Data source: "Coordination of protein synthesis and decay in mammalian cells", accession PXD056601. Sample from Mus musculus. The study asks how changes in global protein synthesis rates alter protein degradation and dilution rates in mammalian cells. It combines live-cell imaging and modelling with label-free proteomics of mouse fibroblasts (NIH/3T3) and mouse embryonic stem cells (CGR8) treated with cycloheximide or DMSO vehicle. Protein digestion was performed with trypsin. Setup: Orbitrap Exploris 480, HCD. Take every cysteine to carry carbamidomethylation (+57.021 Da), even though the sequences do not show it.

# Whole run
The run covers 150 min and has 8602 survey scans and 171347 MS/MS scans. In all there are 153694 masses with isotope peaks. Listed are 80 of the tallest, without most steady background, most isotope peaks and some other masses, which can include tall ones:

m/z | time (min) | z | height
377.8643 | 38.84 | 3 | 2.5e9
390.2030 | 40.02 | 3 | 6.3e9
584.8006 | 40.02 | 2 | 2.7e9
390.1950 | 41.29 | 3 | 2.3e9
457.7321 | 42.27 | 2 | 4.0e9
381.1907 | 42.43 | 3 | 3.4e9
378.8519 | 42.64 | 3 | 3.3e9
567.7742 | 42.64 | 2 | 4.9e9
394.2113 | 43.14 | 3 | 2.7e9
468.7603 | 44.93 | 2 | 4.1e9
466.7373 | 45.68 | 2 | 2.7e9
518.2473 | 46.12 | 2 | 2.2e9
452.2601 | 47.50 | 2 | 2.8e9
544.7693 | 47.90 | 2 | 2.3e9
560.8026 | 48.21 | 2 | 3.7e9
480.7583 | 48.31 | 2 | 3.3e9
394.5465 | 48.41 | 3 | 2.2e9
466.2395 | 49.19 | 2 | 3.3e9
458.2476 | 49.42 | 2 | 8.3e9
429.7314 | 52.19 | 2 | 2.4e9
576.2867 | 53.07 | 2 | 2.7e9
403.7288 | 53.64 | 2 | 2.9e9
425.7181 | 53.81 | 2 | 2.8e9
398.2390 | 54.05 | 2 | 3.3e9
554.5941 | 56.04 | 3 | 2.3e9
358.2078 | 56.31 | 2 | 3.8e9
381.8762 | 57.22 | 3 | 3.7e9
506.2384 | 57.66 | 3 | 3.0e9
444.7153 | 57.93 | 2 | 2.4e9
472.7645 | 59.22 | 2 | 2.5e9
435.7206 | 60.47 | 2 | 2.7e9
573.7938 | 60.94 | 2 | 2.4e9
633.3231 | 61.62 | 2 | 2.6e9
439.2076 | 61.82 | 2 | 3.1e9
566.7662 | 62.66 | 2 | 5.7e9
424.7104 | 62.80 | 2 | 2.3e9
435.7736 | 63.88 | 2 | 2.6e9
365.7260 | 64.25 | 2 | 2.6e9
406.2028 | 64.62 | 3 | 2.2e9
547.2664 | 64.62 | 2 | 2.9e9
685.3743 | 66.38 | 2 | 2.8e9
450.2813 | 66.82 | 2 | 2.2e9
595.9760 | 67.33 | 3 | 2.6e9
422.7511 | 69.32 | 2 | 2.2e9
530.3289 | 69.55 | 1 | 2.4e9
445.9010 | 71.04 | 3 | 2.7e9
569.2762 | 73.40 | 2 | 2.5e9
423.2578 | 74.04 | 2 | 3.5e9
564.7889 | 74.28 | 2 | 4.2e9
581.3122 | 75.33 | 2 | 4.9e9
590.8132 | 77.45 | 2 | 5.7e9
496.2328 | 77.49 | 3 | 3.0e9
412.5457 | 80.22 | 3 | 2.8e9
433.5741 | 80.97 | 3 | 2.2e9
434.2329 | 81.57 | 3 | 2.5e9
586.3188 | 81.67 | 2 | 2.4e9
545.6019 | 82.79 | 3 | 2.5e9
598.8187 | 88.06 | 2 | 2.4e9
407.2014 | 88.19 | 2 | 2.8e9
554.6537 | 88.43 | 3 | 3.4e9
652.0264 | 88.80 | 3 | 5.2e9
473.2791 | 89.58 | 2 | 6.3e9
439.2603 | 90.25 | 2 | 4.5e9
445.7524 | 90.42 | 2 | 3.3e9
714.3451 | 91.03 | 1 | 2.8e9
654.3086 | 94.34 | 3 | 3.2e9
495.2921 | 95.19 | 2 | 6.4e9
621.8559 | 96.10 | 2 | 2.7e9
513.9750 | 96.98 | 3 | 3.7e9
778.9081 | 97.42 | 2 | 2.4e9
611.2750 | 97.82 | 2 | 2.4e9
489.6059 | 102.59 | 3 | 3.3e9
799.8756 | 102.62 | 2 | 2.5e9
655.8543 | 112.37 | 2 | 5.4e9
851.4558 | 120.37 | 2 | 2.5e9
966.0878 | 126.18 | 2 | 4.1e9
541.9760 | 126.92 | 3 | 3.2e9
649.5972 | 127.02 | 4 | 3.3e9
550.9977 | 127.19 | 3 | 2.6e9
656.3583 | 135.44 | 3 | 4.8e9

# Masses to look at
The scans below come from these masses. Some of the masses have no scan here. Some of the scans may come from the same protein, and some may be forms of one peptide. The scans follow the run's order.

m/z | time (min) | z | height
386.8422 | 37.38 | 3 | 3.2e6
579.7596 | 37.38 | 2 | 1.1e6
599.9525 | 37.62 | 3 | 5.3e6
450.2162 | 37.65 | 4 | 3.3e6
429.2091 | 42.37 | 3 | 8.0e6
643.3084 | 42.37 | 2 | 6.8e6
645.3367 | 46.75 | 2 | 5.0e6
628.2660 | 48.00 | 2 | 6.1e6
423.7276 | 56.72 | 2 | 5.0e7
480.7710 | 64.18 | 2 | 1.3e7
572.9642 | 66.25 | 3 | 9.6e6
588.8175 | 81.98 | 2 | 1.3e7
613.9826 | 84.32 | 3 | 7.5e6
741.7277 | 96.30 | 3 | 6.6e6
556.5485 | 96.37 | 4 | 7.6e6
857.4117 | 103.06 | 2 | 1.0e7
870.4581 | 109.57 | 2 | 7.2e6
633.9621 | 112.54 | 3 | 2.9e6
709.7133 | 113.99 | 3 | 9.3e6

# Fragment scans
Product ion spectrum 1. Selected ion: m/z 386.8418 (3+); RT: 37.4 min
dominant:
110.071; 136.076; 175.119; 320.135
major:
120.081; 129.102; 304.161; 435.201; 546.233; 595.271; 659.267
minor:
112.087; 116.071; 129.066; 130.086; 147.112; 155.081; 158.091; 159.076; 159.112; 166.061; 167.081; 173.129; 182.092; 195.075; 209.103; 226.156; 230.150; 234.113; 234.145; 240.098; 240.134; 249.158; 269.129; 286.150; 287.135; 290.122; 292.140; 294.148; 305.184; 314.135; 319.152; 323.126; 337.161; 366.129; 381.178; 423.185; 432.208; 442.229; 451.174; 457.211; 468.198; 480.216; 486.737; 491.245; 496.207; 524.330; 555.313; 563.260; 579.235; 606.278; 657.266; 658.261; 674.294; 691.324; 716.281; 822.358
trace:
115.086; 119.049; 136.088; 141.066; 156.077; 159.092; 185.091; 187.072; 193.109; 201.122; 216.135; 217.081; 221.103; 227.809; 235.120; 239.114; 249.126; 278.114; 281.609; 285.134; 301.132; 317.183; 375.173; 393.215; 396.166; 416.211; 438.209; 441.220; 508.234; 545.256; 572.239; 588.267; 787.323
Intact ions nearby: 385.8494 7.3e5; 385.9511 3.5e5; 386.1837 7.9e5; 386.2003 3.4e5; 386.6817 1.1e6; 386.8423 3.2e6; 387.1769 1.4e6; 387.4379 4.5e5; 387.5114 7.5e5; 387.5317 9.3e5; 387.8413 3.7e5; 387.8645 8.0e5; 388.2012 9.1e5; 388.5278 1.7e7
Fragment ions:
y1+ 175.119
y2+ 304.161
y3+ 435.201
y4+ 563.260
y5+ 691.324
y6+ 822.358
y7++ 480.216
b3+ 337.161
b4+ 468.198
y1-NH3+ 158.091
y2-H2O+ 286.150
y2-NH3+ 287.135
y4-NH3+ 546.233
y5-NH3+ 674.294
b2-H2O+ 182.092
b3-H2O+ 319.152
b3-NH3+ 320.135
b4-NH3+ 451.174
b5-NH3+ 579.235
b5-NH3++ 290.122
internal-AH 209.103
immonium H 110.071
immonium R-NH3 112.087
Call: QAHMQQMER
Certainty: confident, 99%
From: A-kinase anchor protein 9 (Akap9, Q70FJ1)

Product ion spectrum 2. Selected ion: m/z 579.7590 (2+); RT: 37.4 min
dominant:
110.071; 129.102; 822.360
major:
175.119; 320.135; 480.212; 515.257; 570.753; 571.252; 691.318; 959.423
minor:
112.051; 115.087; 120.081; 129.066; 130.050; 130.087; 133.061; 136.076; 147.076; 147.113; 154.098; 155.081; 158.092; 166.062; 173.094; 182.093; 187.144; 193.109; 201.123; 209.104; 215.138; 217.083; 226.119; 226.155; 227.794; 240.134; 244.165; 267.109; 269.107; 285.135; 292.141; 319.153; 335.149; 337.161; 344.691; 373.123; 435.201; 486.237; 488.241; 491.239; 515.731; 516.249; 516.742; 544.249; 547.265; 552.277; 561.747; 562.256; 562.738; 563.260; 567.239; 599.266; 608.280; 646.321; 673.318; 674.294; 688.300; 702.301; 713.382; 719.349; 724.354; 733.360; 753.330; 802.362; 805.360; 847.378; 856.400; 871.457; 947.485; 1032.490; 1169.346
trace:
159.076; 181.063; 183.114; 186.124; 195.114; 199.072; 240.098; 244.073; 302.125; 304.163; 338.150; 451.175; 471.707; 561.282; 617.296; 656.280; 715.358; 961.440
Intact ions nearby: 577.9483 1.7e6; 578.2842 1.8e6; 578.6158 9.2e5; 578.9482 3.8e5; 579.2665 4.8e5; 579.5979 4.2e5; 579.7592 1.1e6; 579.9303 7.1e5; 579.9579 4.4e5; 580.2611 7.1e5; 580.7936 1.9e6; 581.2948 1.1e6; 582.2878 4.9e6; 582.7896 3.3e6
Same neutral mass as scan 1, in a different charge state and at about the same time. Recurring here: scan 1's b3+, y1+, y2+, y3+, y4+, y5+, y6+ and y7++.
Fragment ions:
y1+ 175.119
y2+ 304.163
y3+ 435.201
y4+ 563.260
y5+ 691.318
y6+ 822.360
y7+ 959.423
y7++ 480.212
y8++ 515.731
b3+ 337.161
y1-NH3+ 158.092
y5-NH3+ 674.294
b2-H2O+ 182.093
b3-H2O+ 319.153
b3-NH3+ 320.135
b4-NH3+ 451.175
p-H2O++ 570.753
p-NH3++ 571.252
internal-AH 209.104
internal-HM 269.107
immonium H 110.071
Call: QAHMQQMER
Certainty: confident, 99%
From: A-kinase anchor protein 9 (Akap9, Q70FJ1)

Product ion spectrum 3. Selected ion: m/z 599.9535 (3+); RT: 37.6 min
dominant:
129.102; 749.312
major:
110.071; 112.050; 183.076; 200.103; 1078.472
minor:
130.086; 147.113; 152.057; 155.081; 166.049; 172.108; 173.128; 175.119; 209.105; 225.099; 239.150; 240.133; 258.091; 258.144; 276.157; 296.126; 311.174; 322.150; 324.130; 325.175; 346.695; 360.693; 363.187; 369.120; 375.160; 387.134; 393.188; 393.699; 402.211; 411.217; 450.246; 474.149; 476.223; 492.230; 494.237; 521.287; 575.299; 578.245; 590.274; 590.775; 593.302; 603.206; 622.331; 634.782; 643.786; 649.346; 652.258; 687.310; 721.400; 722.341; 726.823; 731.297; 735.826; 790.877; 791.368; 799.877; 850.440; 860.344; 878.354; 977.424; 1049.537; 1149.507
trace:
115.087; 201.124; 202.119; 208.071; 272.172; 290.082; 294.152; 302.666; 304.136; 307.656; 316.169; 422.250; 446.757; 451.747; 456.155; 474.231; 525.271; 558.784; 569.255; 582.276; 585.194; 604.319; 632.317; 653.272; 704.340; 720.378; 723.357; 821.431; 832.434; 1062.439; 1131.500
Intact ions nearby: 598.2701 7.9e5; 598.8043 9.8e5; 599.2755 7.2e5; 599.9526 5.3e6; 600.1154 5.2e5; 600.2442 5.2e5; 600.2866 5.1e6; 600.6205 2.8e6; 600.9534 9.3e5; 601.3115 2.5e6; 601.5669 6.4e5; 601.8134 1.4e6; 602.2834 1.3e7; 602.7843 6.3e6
Fragment ions:
y1+ 147.113
y2+ 276.157
y3+ 363.187
y4+ 492.230
y5+ 652.258
y6+ 749.312
y6++ 375.160
y7+ 878.354
y8+ 977.424
y9+ 1078.472
y10+ 1149.507
y11++ 643.786
y12++ 687.310
y13++ 735.826
y14++ 799.877
b2+ 200.103
b6+ 649.346
b6++ 325.175
b7+ 720.378
b7++ 360.693
b8+ 821.431
b8++ 411.217
b10+ 1049.537
b10++ 525.271
y1-H2O+ 129.102
y1-NH3+ 130.086
y2-H2O+ 258.144
y6-H2O+ 731.297
y7-H2O+ 860.344
y10-H2O+ 1131.500
y11-H2O++ 634.782
y13-H2O++ 726.823
y14-H2O++ 790.877
y14-NH3++ 791.368
b2-NH3+ 183.076
b3-NH3+ 311.174
b6-NH3+ 632.317
b6-H2O++ 316.169
b8-H2O++ 402.211
b9-H2O++ 451.747
a2+ 172.108
internal-TV-CO 173.128
internal-TV 201.124
internal-HA 209.105
internal-SH 225.099
internal-PC 258.091
internal-CE 290.082
internal-PSH 322.150
internal-EPC-H2O 369.120
internal-EPC 387.134
internal-PSHA 393.188
internal-KPSH 450.246
internal-PSHAT 494.237
internal-PSHATV 593.302
internal-PCESE 603.206
immonium H 110.071
Call: AQKPSHATVEPCESEK
Certainty: confident, 99%
From: a variant or close relative of A-kinase anchor protein 9 (Akap9, Q70FJ1)

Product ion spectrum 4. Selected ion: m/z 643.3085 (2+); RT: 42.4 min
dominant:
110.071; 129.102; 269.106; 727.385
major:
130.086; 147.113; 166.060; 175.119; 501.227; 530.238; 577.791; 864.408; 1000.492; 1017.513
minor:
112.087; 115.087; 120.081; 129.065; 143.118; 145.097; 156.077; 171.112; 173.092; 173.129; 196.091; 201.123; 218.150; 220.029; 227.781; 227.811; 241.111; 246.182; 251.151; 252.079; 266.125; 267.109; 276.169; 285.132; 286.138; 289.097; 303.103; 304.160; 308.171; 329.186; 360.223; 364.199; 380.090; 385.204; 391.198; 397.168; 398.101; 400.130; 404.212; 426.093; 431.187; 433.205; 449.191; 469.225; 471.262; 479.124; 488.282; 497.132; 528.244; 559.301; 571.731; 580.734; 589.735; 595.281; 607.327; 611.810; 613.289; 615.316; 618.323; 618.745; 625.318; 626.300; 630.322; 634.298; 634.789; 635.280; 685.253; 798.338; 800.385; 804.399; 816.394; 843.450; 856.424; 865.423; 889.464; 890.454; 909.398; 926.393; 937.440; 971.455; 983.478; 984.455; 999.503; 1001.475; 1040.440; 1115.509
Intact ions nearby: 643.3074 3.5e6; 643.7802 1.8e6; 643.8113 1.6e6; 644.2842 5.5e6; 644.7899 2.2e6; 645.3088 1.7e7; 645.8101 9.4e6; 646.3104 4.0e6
Fragment ions:
y1+ 147.113
y2+ 246.182
y3+ 360.223
y4+ 488.282
y7+ 889.464
y8+ 1017.513
y9++ 577.791
b2+ 269.106
b3+ 397.168
b5+ 685.253
b6+ 798.338
b7+ 926.393
b8+ 1040.440
y1-H2O+ 129.102
y1-NH3+ 130.086
y4-NH3+ 471.262
y8-NH3+ 1000.492
a2+ 241.111
p-H2O++ 634.298
internal-QCQL 530.238
immonium H 110.071
Call: MHQCQLQNVK
Certainty: confident, 99%
From: A-kinase anchor protein 9 (Akap9, Q70FJ1)

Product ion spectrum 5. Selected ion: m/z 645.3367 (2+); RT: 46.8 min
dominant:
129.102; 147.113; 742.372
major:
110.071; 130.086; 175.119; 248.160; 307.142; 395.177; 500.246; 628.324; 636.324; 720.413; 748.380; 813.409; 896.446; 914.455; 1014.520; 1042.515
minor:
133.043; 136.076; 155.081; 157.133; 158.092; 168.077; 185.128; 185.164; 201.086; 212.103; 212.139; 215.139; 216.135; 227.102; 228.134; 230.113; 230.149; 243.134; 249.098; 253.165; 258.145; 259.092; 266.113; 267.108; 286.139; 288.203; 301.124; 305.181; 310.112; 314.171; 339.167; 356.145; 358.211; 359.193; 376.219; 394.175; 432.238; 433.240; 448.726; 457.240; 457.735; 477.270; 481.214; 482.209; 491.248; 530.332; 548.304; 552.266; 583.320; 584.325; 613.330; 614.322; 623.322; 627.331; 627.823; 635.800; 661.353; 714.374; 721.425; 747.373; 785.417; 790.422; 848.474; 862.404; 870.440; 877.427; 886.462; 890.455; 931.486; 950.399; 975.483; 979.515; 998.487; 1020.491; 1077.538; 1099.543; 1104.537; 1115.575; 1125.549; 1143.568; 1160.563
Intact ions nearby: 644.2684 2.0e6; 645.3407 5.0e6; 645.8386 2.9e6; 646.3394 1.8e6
Fragment ions:
y1+ 147.113
y2+ 248.160
y3+ 376.219
y4+ 477.270
y5+ 548.304
y9+ 1020.491
b4+ 500.246
b5+ 613.330
b6+ 742.372
b7+ 813.409
b8+ 914.455
b8++ 457.735
b9+ 1042.515
b10+ 1143.568
y1-H2O+ 129.102
y1-NH3+ 130.086
y2-H2O+ 230.149
y3-H2O+ 358.211
y3-NH3+ 359.193
b2-NH3+ 253.165
b8-H2O+ 896.446
b8-H2O++ 448.726
b10-H2O+ 1125.549
a6+ 714.374
a7+ 785.417
a8+ 886.462
a9+ 1014.520
a10+ 1115.575
internal-LEA 314.171
Call: IRDDLEATQTK
Certainty: confident, 99%
From: A-kinase anchor protein 9 (Akap9, Q70FJ1)
Probably co-isolated: QGPEESGLGEGTK (2+), giving y3+ 305.181, y5+ 491.248, y7+ 661.353, y8+ 748.380, y9+ 877.427

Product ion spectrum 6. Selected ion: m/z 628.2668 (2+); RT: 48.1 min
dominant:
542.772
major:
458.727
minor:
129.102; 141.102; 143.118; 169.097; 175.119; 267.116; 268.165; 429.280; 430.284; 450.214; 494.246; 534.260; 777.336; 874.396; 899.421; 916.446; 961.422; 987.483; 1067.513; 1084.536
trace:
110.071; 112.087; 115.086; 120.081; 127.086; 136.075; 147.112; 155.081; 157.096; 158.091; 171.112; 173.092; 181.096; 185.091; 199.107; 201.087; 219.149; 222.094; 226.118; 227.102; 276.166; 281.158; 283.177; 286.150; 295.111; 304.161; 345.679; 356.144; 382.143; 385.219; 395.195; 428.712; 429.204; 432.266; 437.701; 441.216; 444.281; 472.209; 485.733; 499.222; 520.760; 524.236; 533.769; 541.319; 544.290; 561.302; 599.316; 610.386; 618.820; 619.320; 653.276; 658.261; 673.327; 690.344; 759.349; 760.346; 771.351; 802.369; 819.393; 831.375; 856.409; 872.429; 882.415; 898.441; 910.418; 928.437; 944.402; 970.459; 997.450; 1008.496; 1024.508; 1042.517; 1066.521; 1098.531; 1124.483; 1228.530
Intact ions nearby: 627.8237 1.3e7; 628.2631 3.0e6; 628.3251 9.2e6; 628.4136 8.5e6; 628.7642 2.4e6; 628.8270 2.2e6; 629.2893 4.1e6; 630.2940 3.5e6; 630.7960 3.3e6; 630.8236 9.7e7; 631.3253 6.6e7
Fragment ions:
y1+ 175.119
y2+ 304.161
y6+ 777.336
y7+ 874.396
y7++ 437.701
y8+ 961.422
y9+ 1124.483
b2+ 295.111
b3+ 382.143
y1-NH3+ 158.091
y2-H2O+ 286.150
y8-NH3+ 944.402
y8-H2O++ 472.209
a2+ 267.116
immonium R-NH3 112.087
immonium Y 136.075
Call: MYSPSEQEER
Certainty: probable, 90%
From: A-kinase anchor protein 9 (Akap9, Q70FJ1)

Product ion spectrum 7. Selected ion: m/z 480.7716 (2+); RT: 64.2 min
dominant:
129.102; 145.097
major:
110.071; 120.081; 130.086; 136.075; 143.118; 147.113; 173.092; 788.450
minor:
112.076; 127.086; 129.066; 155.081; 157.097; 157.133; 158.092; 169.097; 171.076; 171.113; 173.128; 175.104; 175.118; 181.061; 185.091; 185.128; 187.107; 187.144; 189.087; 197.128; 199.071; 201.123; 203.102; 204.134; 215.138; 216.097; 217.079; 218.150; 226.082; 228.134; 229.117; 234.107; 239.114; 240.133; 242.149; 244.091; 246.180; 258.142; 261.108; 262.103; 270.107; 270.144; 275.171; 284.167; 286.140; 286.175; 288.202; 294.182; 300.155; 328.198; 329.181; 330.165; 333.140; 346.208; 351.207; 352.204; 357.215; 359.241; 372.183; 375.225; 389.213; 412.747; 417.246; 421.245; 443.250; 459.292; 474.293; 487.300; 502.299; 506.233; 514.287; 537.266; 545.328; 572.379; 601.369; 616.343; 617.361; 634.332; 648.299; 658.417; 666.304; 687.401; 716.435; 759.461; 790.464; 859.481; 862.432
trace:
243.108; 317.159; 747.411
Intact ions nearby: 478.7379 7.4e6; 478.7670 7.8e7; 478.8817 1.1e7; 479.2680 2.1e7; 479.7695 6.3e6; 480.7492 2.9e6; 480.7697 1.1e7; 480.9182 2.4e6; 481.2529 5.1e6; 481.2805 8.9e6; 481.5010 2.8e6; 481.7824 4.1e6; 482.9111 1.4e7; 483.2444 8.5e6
Fragment ions:
y1+ 147.113
y2+ 218.150
y3+ 346.208
y4+ 459.292
y5+ 572.379
y6+ 687.401
y7+ 788.450
y8+ 859.481
b2+ 173.092
y1-H2O+ 129.102
y1-NH3+ 130.086
y2-NH3+ 201.123
y3-H2O+ 328.198
y3-NH3+ 329.181
y8-H2O++ 421.245
b2-H2O+ 155.081
a2+ 145.097
internal-TDL 330.165
internal-TDLL 443.250
Call: TATDLLQAK
Certainty: confident, 99%
From: A-kinase anchor protein 9 (Akap9, Q70FJ1)
Probably co-isolated: TTTIAVEVK (2+), giving b2+ 203.102, y2+ 246.180, y3+ 375.225, y4+ 474.293, y5+ 545.328, y6+ 658.417, y7+ 759.461

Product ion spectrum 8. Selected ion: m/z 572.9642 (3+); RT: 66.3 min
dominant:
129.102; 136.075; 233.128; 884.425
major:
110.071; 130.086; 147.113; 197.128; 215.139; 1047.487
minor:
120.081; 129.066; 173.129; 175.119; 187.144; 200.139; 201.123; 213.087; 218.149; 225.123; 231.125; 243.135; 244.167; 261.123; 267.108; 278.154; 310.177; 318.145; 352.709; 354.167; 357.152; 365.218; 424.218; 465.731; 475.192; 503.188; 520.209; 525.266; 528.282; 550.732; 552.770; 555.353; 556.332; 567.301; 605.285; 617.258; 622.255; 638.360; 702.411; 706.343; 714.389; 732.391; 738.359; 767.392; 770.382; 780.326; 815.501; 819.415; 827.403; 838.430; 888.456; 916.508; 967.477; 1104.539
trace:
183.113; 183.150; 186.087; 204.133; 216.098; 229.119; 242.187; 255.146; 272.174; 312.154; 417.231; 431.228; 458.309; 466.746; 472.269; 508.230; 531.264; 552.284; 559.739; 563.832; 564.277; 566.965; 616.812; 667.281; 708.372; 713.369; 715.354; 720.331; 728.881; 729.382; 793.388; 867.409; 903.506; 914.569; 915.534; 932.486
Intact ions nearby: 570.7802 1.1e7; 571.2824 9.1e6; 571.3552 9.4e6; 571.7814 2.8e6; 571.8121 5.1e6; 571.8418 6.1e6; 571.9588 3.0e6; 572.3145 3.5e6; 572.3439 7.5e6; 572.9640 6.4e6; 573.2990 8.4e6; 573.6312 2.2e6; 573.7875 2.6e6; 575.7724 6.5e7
Fragment ions:
y1+ 147.113
y2+ 310.177
y3+ 424.218
y4+ 525.266
y6+ 767.392
y7+ 838.430
y8+ 967.477
y9+ 1104.539
y9++ 552.770
y10++ 616.812
b2+ 243.135
y1-H2O+ 129.102
y1-NH3+ 130.086
y12-H2O++ 728.881
b2-H2O+ 225.123
b3-H2O+ 354.167
b7-H2O++ 431.228
b8-H2O+ 932.486
b8-H2O++ 466.746
b9-H2O++ 531.264
a2+ 215.139
p-H2O+++ 566.965
immonium H 110.071
immonium Y 136.075
p-H2O+++ isotope 567.301
y12-H2O++ isotope 729.382
Call: ELELKHEAEITNYK
Certainty: confident, 99%
From: A-kinase anchor protein 9 (Akap9, Q70FJ1)

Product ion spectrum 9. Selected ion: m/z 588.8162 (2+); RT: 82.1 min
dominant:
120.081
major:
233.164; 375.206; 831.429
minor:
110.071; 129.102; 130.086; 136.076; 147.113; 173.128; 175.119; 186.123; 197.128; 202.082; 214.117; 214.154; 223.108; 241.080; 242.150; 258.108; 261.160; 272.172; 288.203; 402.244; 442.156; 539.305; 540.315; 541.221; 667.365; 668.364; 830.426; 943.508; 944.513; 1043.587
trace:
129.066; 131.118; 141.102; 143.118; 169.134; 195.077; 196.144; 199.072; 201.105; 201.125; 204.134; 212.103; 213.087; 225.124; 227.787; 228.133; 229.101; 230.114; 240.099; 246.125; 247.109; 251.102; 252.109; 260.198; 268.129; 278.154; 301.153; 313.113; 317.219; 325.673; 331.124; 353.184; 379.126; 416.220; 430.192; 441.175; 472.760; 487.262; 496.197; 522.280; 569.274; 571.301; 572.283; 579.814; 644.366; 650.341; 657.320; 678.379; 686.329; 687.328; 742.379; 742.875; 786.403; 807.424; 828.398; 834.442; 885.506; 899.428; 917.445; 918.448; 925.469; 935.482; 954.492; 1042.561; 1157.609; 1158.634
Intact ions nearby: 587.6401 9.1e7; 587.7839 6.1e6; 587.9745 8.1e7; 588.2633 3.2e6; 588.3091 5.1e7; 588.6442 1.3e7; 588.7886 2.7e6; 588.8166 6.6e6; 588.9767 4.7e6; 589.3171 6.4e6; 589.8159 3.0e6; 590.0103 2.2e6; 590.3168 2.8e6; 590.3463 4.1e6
Fragment ions:
y1+ 147.113
y2+ 260.198
y6+ 678.379
y7+ 807.424
y8+ 935.482
b2+ 242.150
b8+ 917.445
y1-H2O+ 129.102
y1-NH3+ 130.086
y8-NH3+ 918.448
b2-NH3+ 225.124
b3-NH3+ 353.184
b7-H2O+ 828.398
b8-H2O+ 899.428
a2+ 214.154
p-H2O++ 579.814
immonium F 120.081
Call: QLQEFEAAIK
Certainty: confident, 99%
From: A-kinase anchor protein 9 (Akap9, Q70FJ1)

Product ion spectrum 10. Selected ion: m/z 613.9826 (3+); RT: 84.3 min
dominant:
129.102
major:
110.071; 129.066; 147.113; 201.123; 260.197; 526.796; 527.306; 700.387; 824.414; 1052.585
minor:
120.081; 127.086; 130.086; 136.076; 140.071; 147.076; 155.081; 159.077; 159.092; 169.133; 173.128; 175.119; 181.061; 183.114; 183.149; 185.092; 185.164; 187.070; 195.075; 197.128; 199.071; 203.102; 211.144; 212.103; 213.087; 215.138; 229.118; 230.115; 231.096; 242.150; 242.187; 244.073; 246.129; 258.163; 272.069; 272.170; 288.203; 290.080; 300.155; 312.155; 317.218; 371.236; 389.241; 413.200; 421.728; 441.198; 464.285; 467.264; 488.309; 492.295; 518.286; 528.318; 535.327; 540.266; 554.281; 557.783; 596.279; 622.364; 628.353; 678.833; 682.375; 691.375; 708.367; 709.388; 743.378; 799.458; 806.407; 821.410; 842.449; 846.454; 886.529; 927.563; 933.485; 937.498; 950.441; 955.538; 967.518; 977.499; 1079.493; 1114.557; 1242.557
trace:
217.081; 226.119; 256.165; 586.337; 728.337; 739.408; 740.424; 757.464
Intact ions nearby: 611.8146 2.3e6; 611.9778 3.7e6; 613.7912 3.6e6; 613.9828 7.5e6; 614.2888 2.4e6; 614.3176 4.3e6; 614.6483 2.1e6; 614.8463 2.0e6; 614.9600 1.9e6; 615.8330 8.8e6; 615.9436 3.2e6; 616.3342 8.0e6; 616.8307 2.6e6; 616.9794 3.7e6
Fragment ions:
y1+ 147.113
y2+ 260.197
y3+ 389.241
y4+ 518.286
y7+ 846.454
y8+ 977.499
y9+ 1114.557
y9++ 557.783
y11++ 678.833
y1-H2O+ 129.102
y1-NH3+ 130.086
y2-H2O+ 242.187
b6-H2O+ 708.367
b10-H2O++ 596.279
a2+ 230.115
immonium H 110.071
Call: QELINQHMSQIEELK
Certainty: confident, 98%
From: A-kinase anchor protein 9 (Akap9, Q70FJ1)

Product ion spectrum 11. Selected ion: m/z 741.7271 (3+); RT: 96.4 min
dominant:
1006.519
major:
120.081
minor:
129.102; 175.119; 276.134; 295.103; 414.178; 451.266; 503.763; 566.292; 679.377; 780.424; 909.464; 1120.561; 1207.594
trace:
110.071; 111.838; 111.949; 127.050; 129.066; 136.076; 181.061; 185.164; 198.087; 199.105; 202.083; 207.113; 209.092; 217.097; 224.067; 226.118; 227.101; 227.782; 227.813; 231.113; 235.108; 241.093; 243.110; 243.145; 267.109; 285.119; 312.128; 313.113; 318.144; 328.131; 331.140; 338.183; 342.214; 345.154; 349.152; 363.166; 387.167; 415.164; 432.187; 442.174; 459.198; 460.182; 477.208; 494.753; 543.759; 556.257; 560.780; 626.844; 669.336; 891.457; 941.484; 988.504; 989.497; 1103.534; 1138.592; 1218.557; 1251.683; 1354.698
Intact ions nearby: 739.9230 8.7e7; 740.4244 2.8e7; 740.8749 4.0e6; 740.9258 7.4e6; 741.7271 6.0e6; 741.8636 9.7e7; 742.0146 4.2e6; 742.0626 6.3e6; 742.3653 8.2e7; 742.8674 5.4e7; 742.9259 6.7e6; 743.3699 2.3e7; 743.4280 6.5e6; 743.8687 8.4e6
Fragment ions:
y1+ 175.119
y10+ 1138.592
y11+ 1251.683
y17++ 941.484
b2+ 243.145
b3+ 342.214
b2-NH3+ 226.118
immonium H 110.071
Call: NKVTTADELLGGLHEQLTQR
Certainty: probable, 90%
From: A-kinase anchor protein 9 (Akap9, Q70FJ1)
Probably co-isolated: GAFSNPETLDLYR (2+), giving b2+ 129.066, b3+ 276.134, y2+ 338.183, b4+ 363.166, y3+ 451.266, b5+ 477.208, y4+ 566.292, y5+ 679.377, y6+ 780.424, y7+ 909.464, y8+ 1006.519, y9+ 1120.561, y10+ 1207.594

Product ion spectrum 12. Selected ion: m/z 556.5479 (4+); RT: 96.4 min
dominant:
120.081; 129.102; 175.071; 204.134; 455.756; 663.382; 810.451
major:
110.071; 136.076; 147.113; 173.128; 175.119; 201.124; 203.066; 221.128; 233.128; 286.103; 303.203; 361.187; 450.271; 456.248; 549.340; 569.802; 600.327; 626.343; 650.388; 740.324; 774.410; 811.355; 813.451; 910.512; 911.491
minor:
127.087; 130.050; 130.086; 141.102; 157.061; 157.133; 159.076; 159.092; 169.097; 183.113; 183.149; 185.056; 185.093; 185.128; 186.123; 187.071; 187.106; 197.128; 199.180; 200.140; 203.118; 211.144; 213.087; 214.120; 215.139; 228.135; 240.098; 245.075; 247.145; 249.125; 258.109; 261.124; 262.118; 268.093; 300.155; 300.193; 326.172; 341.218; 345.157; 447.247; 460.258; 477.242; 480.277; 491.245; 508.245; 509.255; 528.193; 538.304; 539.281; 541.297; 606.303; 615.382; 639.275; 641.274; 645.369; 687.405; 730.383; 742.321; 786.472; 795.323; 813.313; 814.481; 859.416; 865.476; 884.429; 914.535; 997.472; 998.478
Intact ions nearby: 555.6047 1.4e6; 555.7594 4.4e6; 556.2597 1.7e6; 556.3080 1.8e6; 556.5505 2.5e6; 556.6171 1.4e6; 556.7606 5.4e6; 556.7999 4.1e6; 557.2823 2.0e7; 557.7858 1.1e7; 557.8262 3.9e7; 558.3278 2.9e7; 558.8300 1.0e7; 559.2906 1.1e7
Fragment ions:
y1+ 175.119
y5+ 645.369
y6+ 774.410
y9++ 541.297
y10++ 569.802
y11++ 626.343
b8+ 859.416
immonium H 110.071
Call: NKVTTADELLGGLHEQLTQR
Certainty: probable, 90%
From: A-kinase anchor protein 9 (Akap9, Q70FJ1)
Probably co-isolated: DSTFNVFVGK (2+), giving y1+ 147.113, b2+ 203.066, y2+ 204.134, y3+ 303.203, y4+ 450.271, y5+ 549.340, y6+ 663.382, y7+ 810.451

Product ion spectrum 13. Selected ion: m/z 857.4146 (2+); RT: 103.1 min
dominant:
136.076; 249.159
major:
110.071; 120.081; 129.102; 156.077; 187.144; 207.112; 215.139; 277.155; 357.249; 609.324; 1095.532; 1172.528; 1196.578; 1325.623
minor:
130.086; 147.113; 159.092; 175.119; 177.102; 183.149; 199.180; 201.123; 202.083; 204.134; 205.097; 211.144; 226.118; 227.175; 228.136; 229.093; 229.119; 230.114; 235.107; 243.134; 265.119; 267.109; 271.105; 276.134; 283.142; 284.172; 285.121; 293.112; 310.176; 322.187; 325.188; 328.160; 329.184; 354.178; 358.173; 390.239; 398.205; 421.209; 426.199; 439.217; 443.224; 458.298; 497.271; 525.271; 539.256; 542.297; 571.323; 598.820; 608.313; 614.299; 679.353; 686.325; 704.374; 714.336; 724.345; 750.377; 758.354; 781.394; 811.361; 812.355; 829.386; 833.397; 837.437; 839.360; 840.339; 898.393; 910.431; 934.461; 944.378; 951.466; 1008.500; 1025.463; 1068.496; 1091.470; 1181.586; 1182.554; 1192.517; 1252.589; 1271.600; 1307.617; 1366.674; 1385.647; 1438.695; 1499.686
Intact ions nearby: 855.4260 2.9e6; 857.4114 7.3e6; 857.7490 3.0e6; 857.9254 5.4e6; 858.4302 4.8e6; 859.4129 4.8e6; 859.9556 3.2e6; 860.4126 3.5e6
Fragment ions:
y1+ 147.113
y3+ 357.249
y4+ 458.298
y6+ 781.394
y7+ 910.431
y8+ 1025.463
y9+ 1172.528
y10+ 1271.600
y11+ 1385.647
y12+ 1499.686
b2+ 215.139
b3+ 329.184
b4+ 443.224
b5+ 542.297
y1-H2O+ 129.102
y1-NH3+ 130.086
b4-NH3+ 426.199
b5-NH3+ 525.271
a2+ 187.144
internal-NNV 328.160
immonium F 120.081
immonium Y 136.076
Call: TLNNVFDECYTPLK
Certainty: confident, 99%
From: A-kinase anchor protein 9 (Akap9, Q70FJ1)

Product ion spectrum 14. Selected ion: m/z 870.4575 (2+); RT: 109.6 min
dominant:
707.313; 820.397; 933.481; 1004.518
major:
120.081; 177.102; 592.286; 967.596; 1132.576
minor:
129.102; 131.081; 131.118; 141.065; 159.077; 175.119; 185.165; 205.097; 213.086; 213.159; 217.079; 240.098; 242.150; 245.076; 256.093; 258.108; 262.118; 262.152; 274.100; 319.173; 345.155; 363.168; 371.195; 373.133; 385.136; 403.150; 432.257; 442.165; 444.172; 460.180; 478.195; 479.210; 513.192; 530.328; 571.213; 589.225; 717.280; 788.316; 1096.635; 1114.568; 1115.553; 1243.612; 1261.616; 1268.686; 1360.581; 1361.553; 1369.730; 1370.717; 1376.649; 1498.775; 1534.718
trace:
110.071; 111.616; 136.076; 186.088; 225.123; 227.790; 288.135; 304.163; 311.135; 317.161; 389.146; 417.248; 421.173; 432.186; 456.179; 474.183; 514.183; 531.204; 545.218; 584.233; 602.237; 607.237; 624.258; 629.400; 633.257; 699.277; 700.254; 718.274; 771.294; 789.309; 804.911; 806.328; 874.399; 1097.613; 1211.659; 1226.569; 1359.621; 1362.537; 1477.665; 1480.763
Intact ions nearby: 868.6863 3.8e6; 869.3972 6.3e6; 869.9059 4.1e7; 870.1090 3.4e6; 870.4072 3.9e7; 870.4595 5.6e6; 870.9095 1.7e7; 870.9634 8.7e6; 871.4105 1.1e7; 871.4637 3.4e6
Fragment ions:
y1+ 175.119
y2+ 304.163
y3+ 417.248
y4+ 530.328
y5+ 629.400
y8+ 967.596
y9+ 1096.635
y10+ 1211.659
y11+ 1268.686
y12+ 1369.730
y13+ 1498.775
b2+ 242.150
b3+ 371.195
y13-H2O+ 1480.763
y14-H2O++ 804.911
b2-NH3+ 225.123
Call: IQETGDEPLQVLIER
Certainty: probable, 90%
From: A-kinase anchor protein 9 (Akap9, Q70FJ1)
Probably co-isolated: GFGTDEQAIIDCLGSR (2+), giving b2+ 205.097, b3+ 262.118, y2+ 262.152, y3+ 319.173, b4+ 363.168, y4+ 432.257, b5+ 478.195, y5+ 592.286, b6+ 607.237, y6+ 707.313, b8+ 806.328, y7+ 820.397, y8+ 933.481, y9+ 1004.518, y10+ 1132.576, y11+ 1261.616, y12+ 1376.649, b14+ 1477.665, y14+ 1534.718

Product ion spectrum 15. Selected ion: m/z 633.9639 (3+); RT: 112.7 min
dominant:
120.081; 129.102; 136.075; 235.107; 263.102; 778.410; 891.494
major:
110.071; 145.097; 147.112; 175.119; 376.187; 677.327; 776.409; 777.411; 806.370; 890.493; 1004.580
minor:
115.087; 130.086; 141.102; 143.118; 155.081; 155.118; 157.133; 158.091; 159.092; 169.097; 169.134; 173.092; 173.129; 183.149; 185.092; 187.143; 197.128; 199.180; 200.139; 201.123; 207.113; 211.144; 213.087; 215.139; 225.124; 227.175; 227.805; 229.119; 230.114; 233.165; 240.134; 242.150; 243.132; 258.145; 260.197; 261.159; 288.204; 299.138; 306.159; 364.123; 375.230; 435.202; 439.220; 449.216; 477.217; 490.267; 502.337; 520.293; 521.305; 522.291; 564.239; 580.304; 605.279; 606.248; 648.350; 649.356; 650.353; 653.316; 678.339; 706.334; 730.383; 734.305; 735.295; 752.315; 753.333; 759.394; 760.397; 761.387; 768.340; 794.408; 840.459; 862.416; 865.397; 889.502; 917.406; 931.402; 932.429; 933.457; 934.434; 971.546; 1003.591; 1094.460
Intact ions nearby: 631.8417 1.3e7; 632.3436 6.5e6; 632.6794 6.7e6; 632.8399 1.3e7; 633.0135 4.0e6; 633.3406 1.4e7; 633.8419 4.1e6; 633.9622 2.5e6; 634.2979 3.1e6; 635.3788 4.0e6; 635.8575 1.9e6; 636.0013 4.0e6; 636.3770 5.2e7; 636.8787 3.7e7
Fragment ions:
y1+ 175.119
y2+ 306.159
y3+ 435.202
y4+ 564.239
y5+ 677.327
y6+ 806.370
y7+ 934.434
b6+ 752.315
b7+ 865.397
y1-NH3+ 158.091
y7-NH3+ 917.406
b3-NH3+ 364.123
b5-NH3+ 606.248
b6-H2O+ 734.305
b6-NH3+ 735.295
immonium H 110.071
Call: QHDIEELTQELEEMR
Certainty: confident, 99%
From: A-kinase anchor protein 9 (Akap9, Q70FJ1)
Probably co-isolated: DFLLQQTMLR (2+), giving b2+ 263.102, y2+ 288.204, b3+ 376.187, y4+ 520.293, y5+ 648.350, y6+ 776.409

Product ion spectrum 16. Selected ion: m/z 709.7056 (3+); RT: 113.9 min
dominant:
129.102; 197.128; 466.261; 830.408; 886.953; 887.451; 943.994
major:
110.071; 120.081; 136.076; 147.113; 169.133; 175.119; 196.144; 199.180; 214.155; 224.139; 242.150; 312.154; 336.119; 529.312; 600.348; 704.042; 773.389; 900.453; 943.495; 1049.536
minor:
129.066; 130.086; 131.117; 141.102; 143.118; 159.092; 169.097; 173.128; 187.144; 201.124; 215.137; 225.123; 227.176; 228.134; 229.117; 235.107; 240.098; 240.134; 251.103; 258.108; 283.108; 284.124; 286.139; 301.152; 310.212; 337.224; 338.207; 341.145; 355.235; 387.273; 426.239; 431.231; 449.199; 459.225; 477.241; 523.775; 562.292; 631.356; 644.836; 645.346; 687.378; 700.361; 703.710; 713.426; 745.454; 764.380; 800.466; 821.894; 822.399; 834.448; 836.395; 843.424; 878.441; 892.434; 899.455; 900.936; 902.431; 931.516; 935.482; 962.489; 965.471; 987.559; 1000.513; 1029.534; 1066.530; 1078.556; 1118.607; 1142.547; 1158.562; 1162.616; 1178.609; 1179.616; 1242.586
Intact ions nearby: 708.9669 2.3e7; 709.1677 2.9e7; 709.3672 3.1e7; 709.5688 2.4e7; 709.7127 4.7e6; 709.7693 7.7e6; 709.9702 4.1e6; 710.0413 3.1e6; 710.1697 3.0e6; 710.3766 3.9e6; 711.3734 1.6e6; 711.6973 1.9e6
Fragment ions:
y1+ 175.119
y3+ 387.273
y7+ 931.516
y7++ 466.261
y8++ 523.775
y10++ 644.836
y12++ 773.389
y13++ 830.408
y14++ 886.953
y15++ 943.495
b2+ 242.150
b3+ 355.235
y9-NH3+ 1158.562
y11-NH3++ 700.361
y12-H2O++ 764.380
y13-NH3++ 821.894
y14-NH3++ 878.441
b2-H2O+ 224.139
b2-NH3+ 225.123
b3-H2O+ 337.224
b3-NH3+ 338.207
b10-H2O+ 1178.609
a2+ 214.155
p-H2O+++ 703.710
p-NH3+++ 704.042
y13-NH3++ isotope 822.399
y14++ isotope 887.451
y15++ isotope 943.994
b10-H2O+ isotope 1179.616
Call: QLILNEQLEDMRQELVR
Certainty: probable, 90%
From: A-kinase anchor protein 9 (Akap9, Q70FJ1)

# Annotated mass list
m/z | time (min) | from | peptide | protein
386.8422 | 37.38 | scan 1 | QAHMQQMER | Akap9
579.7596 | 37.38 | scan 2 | QAHMQQMER | Akap9
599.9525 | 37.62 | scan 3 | AQKPSHATVEPCESEK | a variant or close relative of Akap9
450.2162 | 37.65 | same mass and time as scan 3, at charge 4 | AQKPSHATVEPCESEK | a variant or close relative of Akap9
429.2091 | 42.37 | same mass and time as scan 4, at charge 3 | MHQCQLQNVK | Akap9
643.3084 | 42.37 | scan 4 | MHQCQLQNVK | Akap9
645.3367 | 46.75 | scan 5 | IRDDLEATQTK | Akap9
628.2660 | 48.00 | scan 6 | MYSPSEQEER | Akap9
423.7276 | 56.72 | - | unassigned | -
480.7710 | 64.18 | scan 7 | TATDLLQAK | Akap9
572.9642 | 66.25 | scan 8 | ELELKHEAEITNYK | Akap9
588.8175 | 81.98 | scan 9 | QLQEFEAAIK | Akap9
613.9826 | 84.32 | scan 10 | QELINQHMSQIEELK | Akap9
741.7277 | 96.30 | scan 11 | NKVTTADELLGGLHEQLTQR | Akap9
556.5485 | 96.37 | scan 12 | NKVTTADELLGGLHEQLTQR | Akap9
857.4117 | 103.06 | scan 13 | TLNNVFDECYTPLK | Akap9
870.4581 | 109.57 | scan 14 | IQETGDEPLQVLIER | Akap9
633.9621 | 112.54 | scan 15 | QHDIEELTQELEEMR | Akap9
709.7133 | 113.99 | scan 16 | QLILNEQLEDMRQELVR | Akap9

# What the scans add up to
- Scans 1, 2, 3, 4, 5, 6, 7, 8, 9, 10, 11, 12, 13, 14, 15 and 16: 14 peptides of A-kinase anchor protein 9 (Akap9, Q70FJ1) or of its close relatives.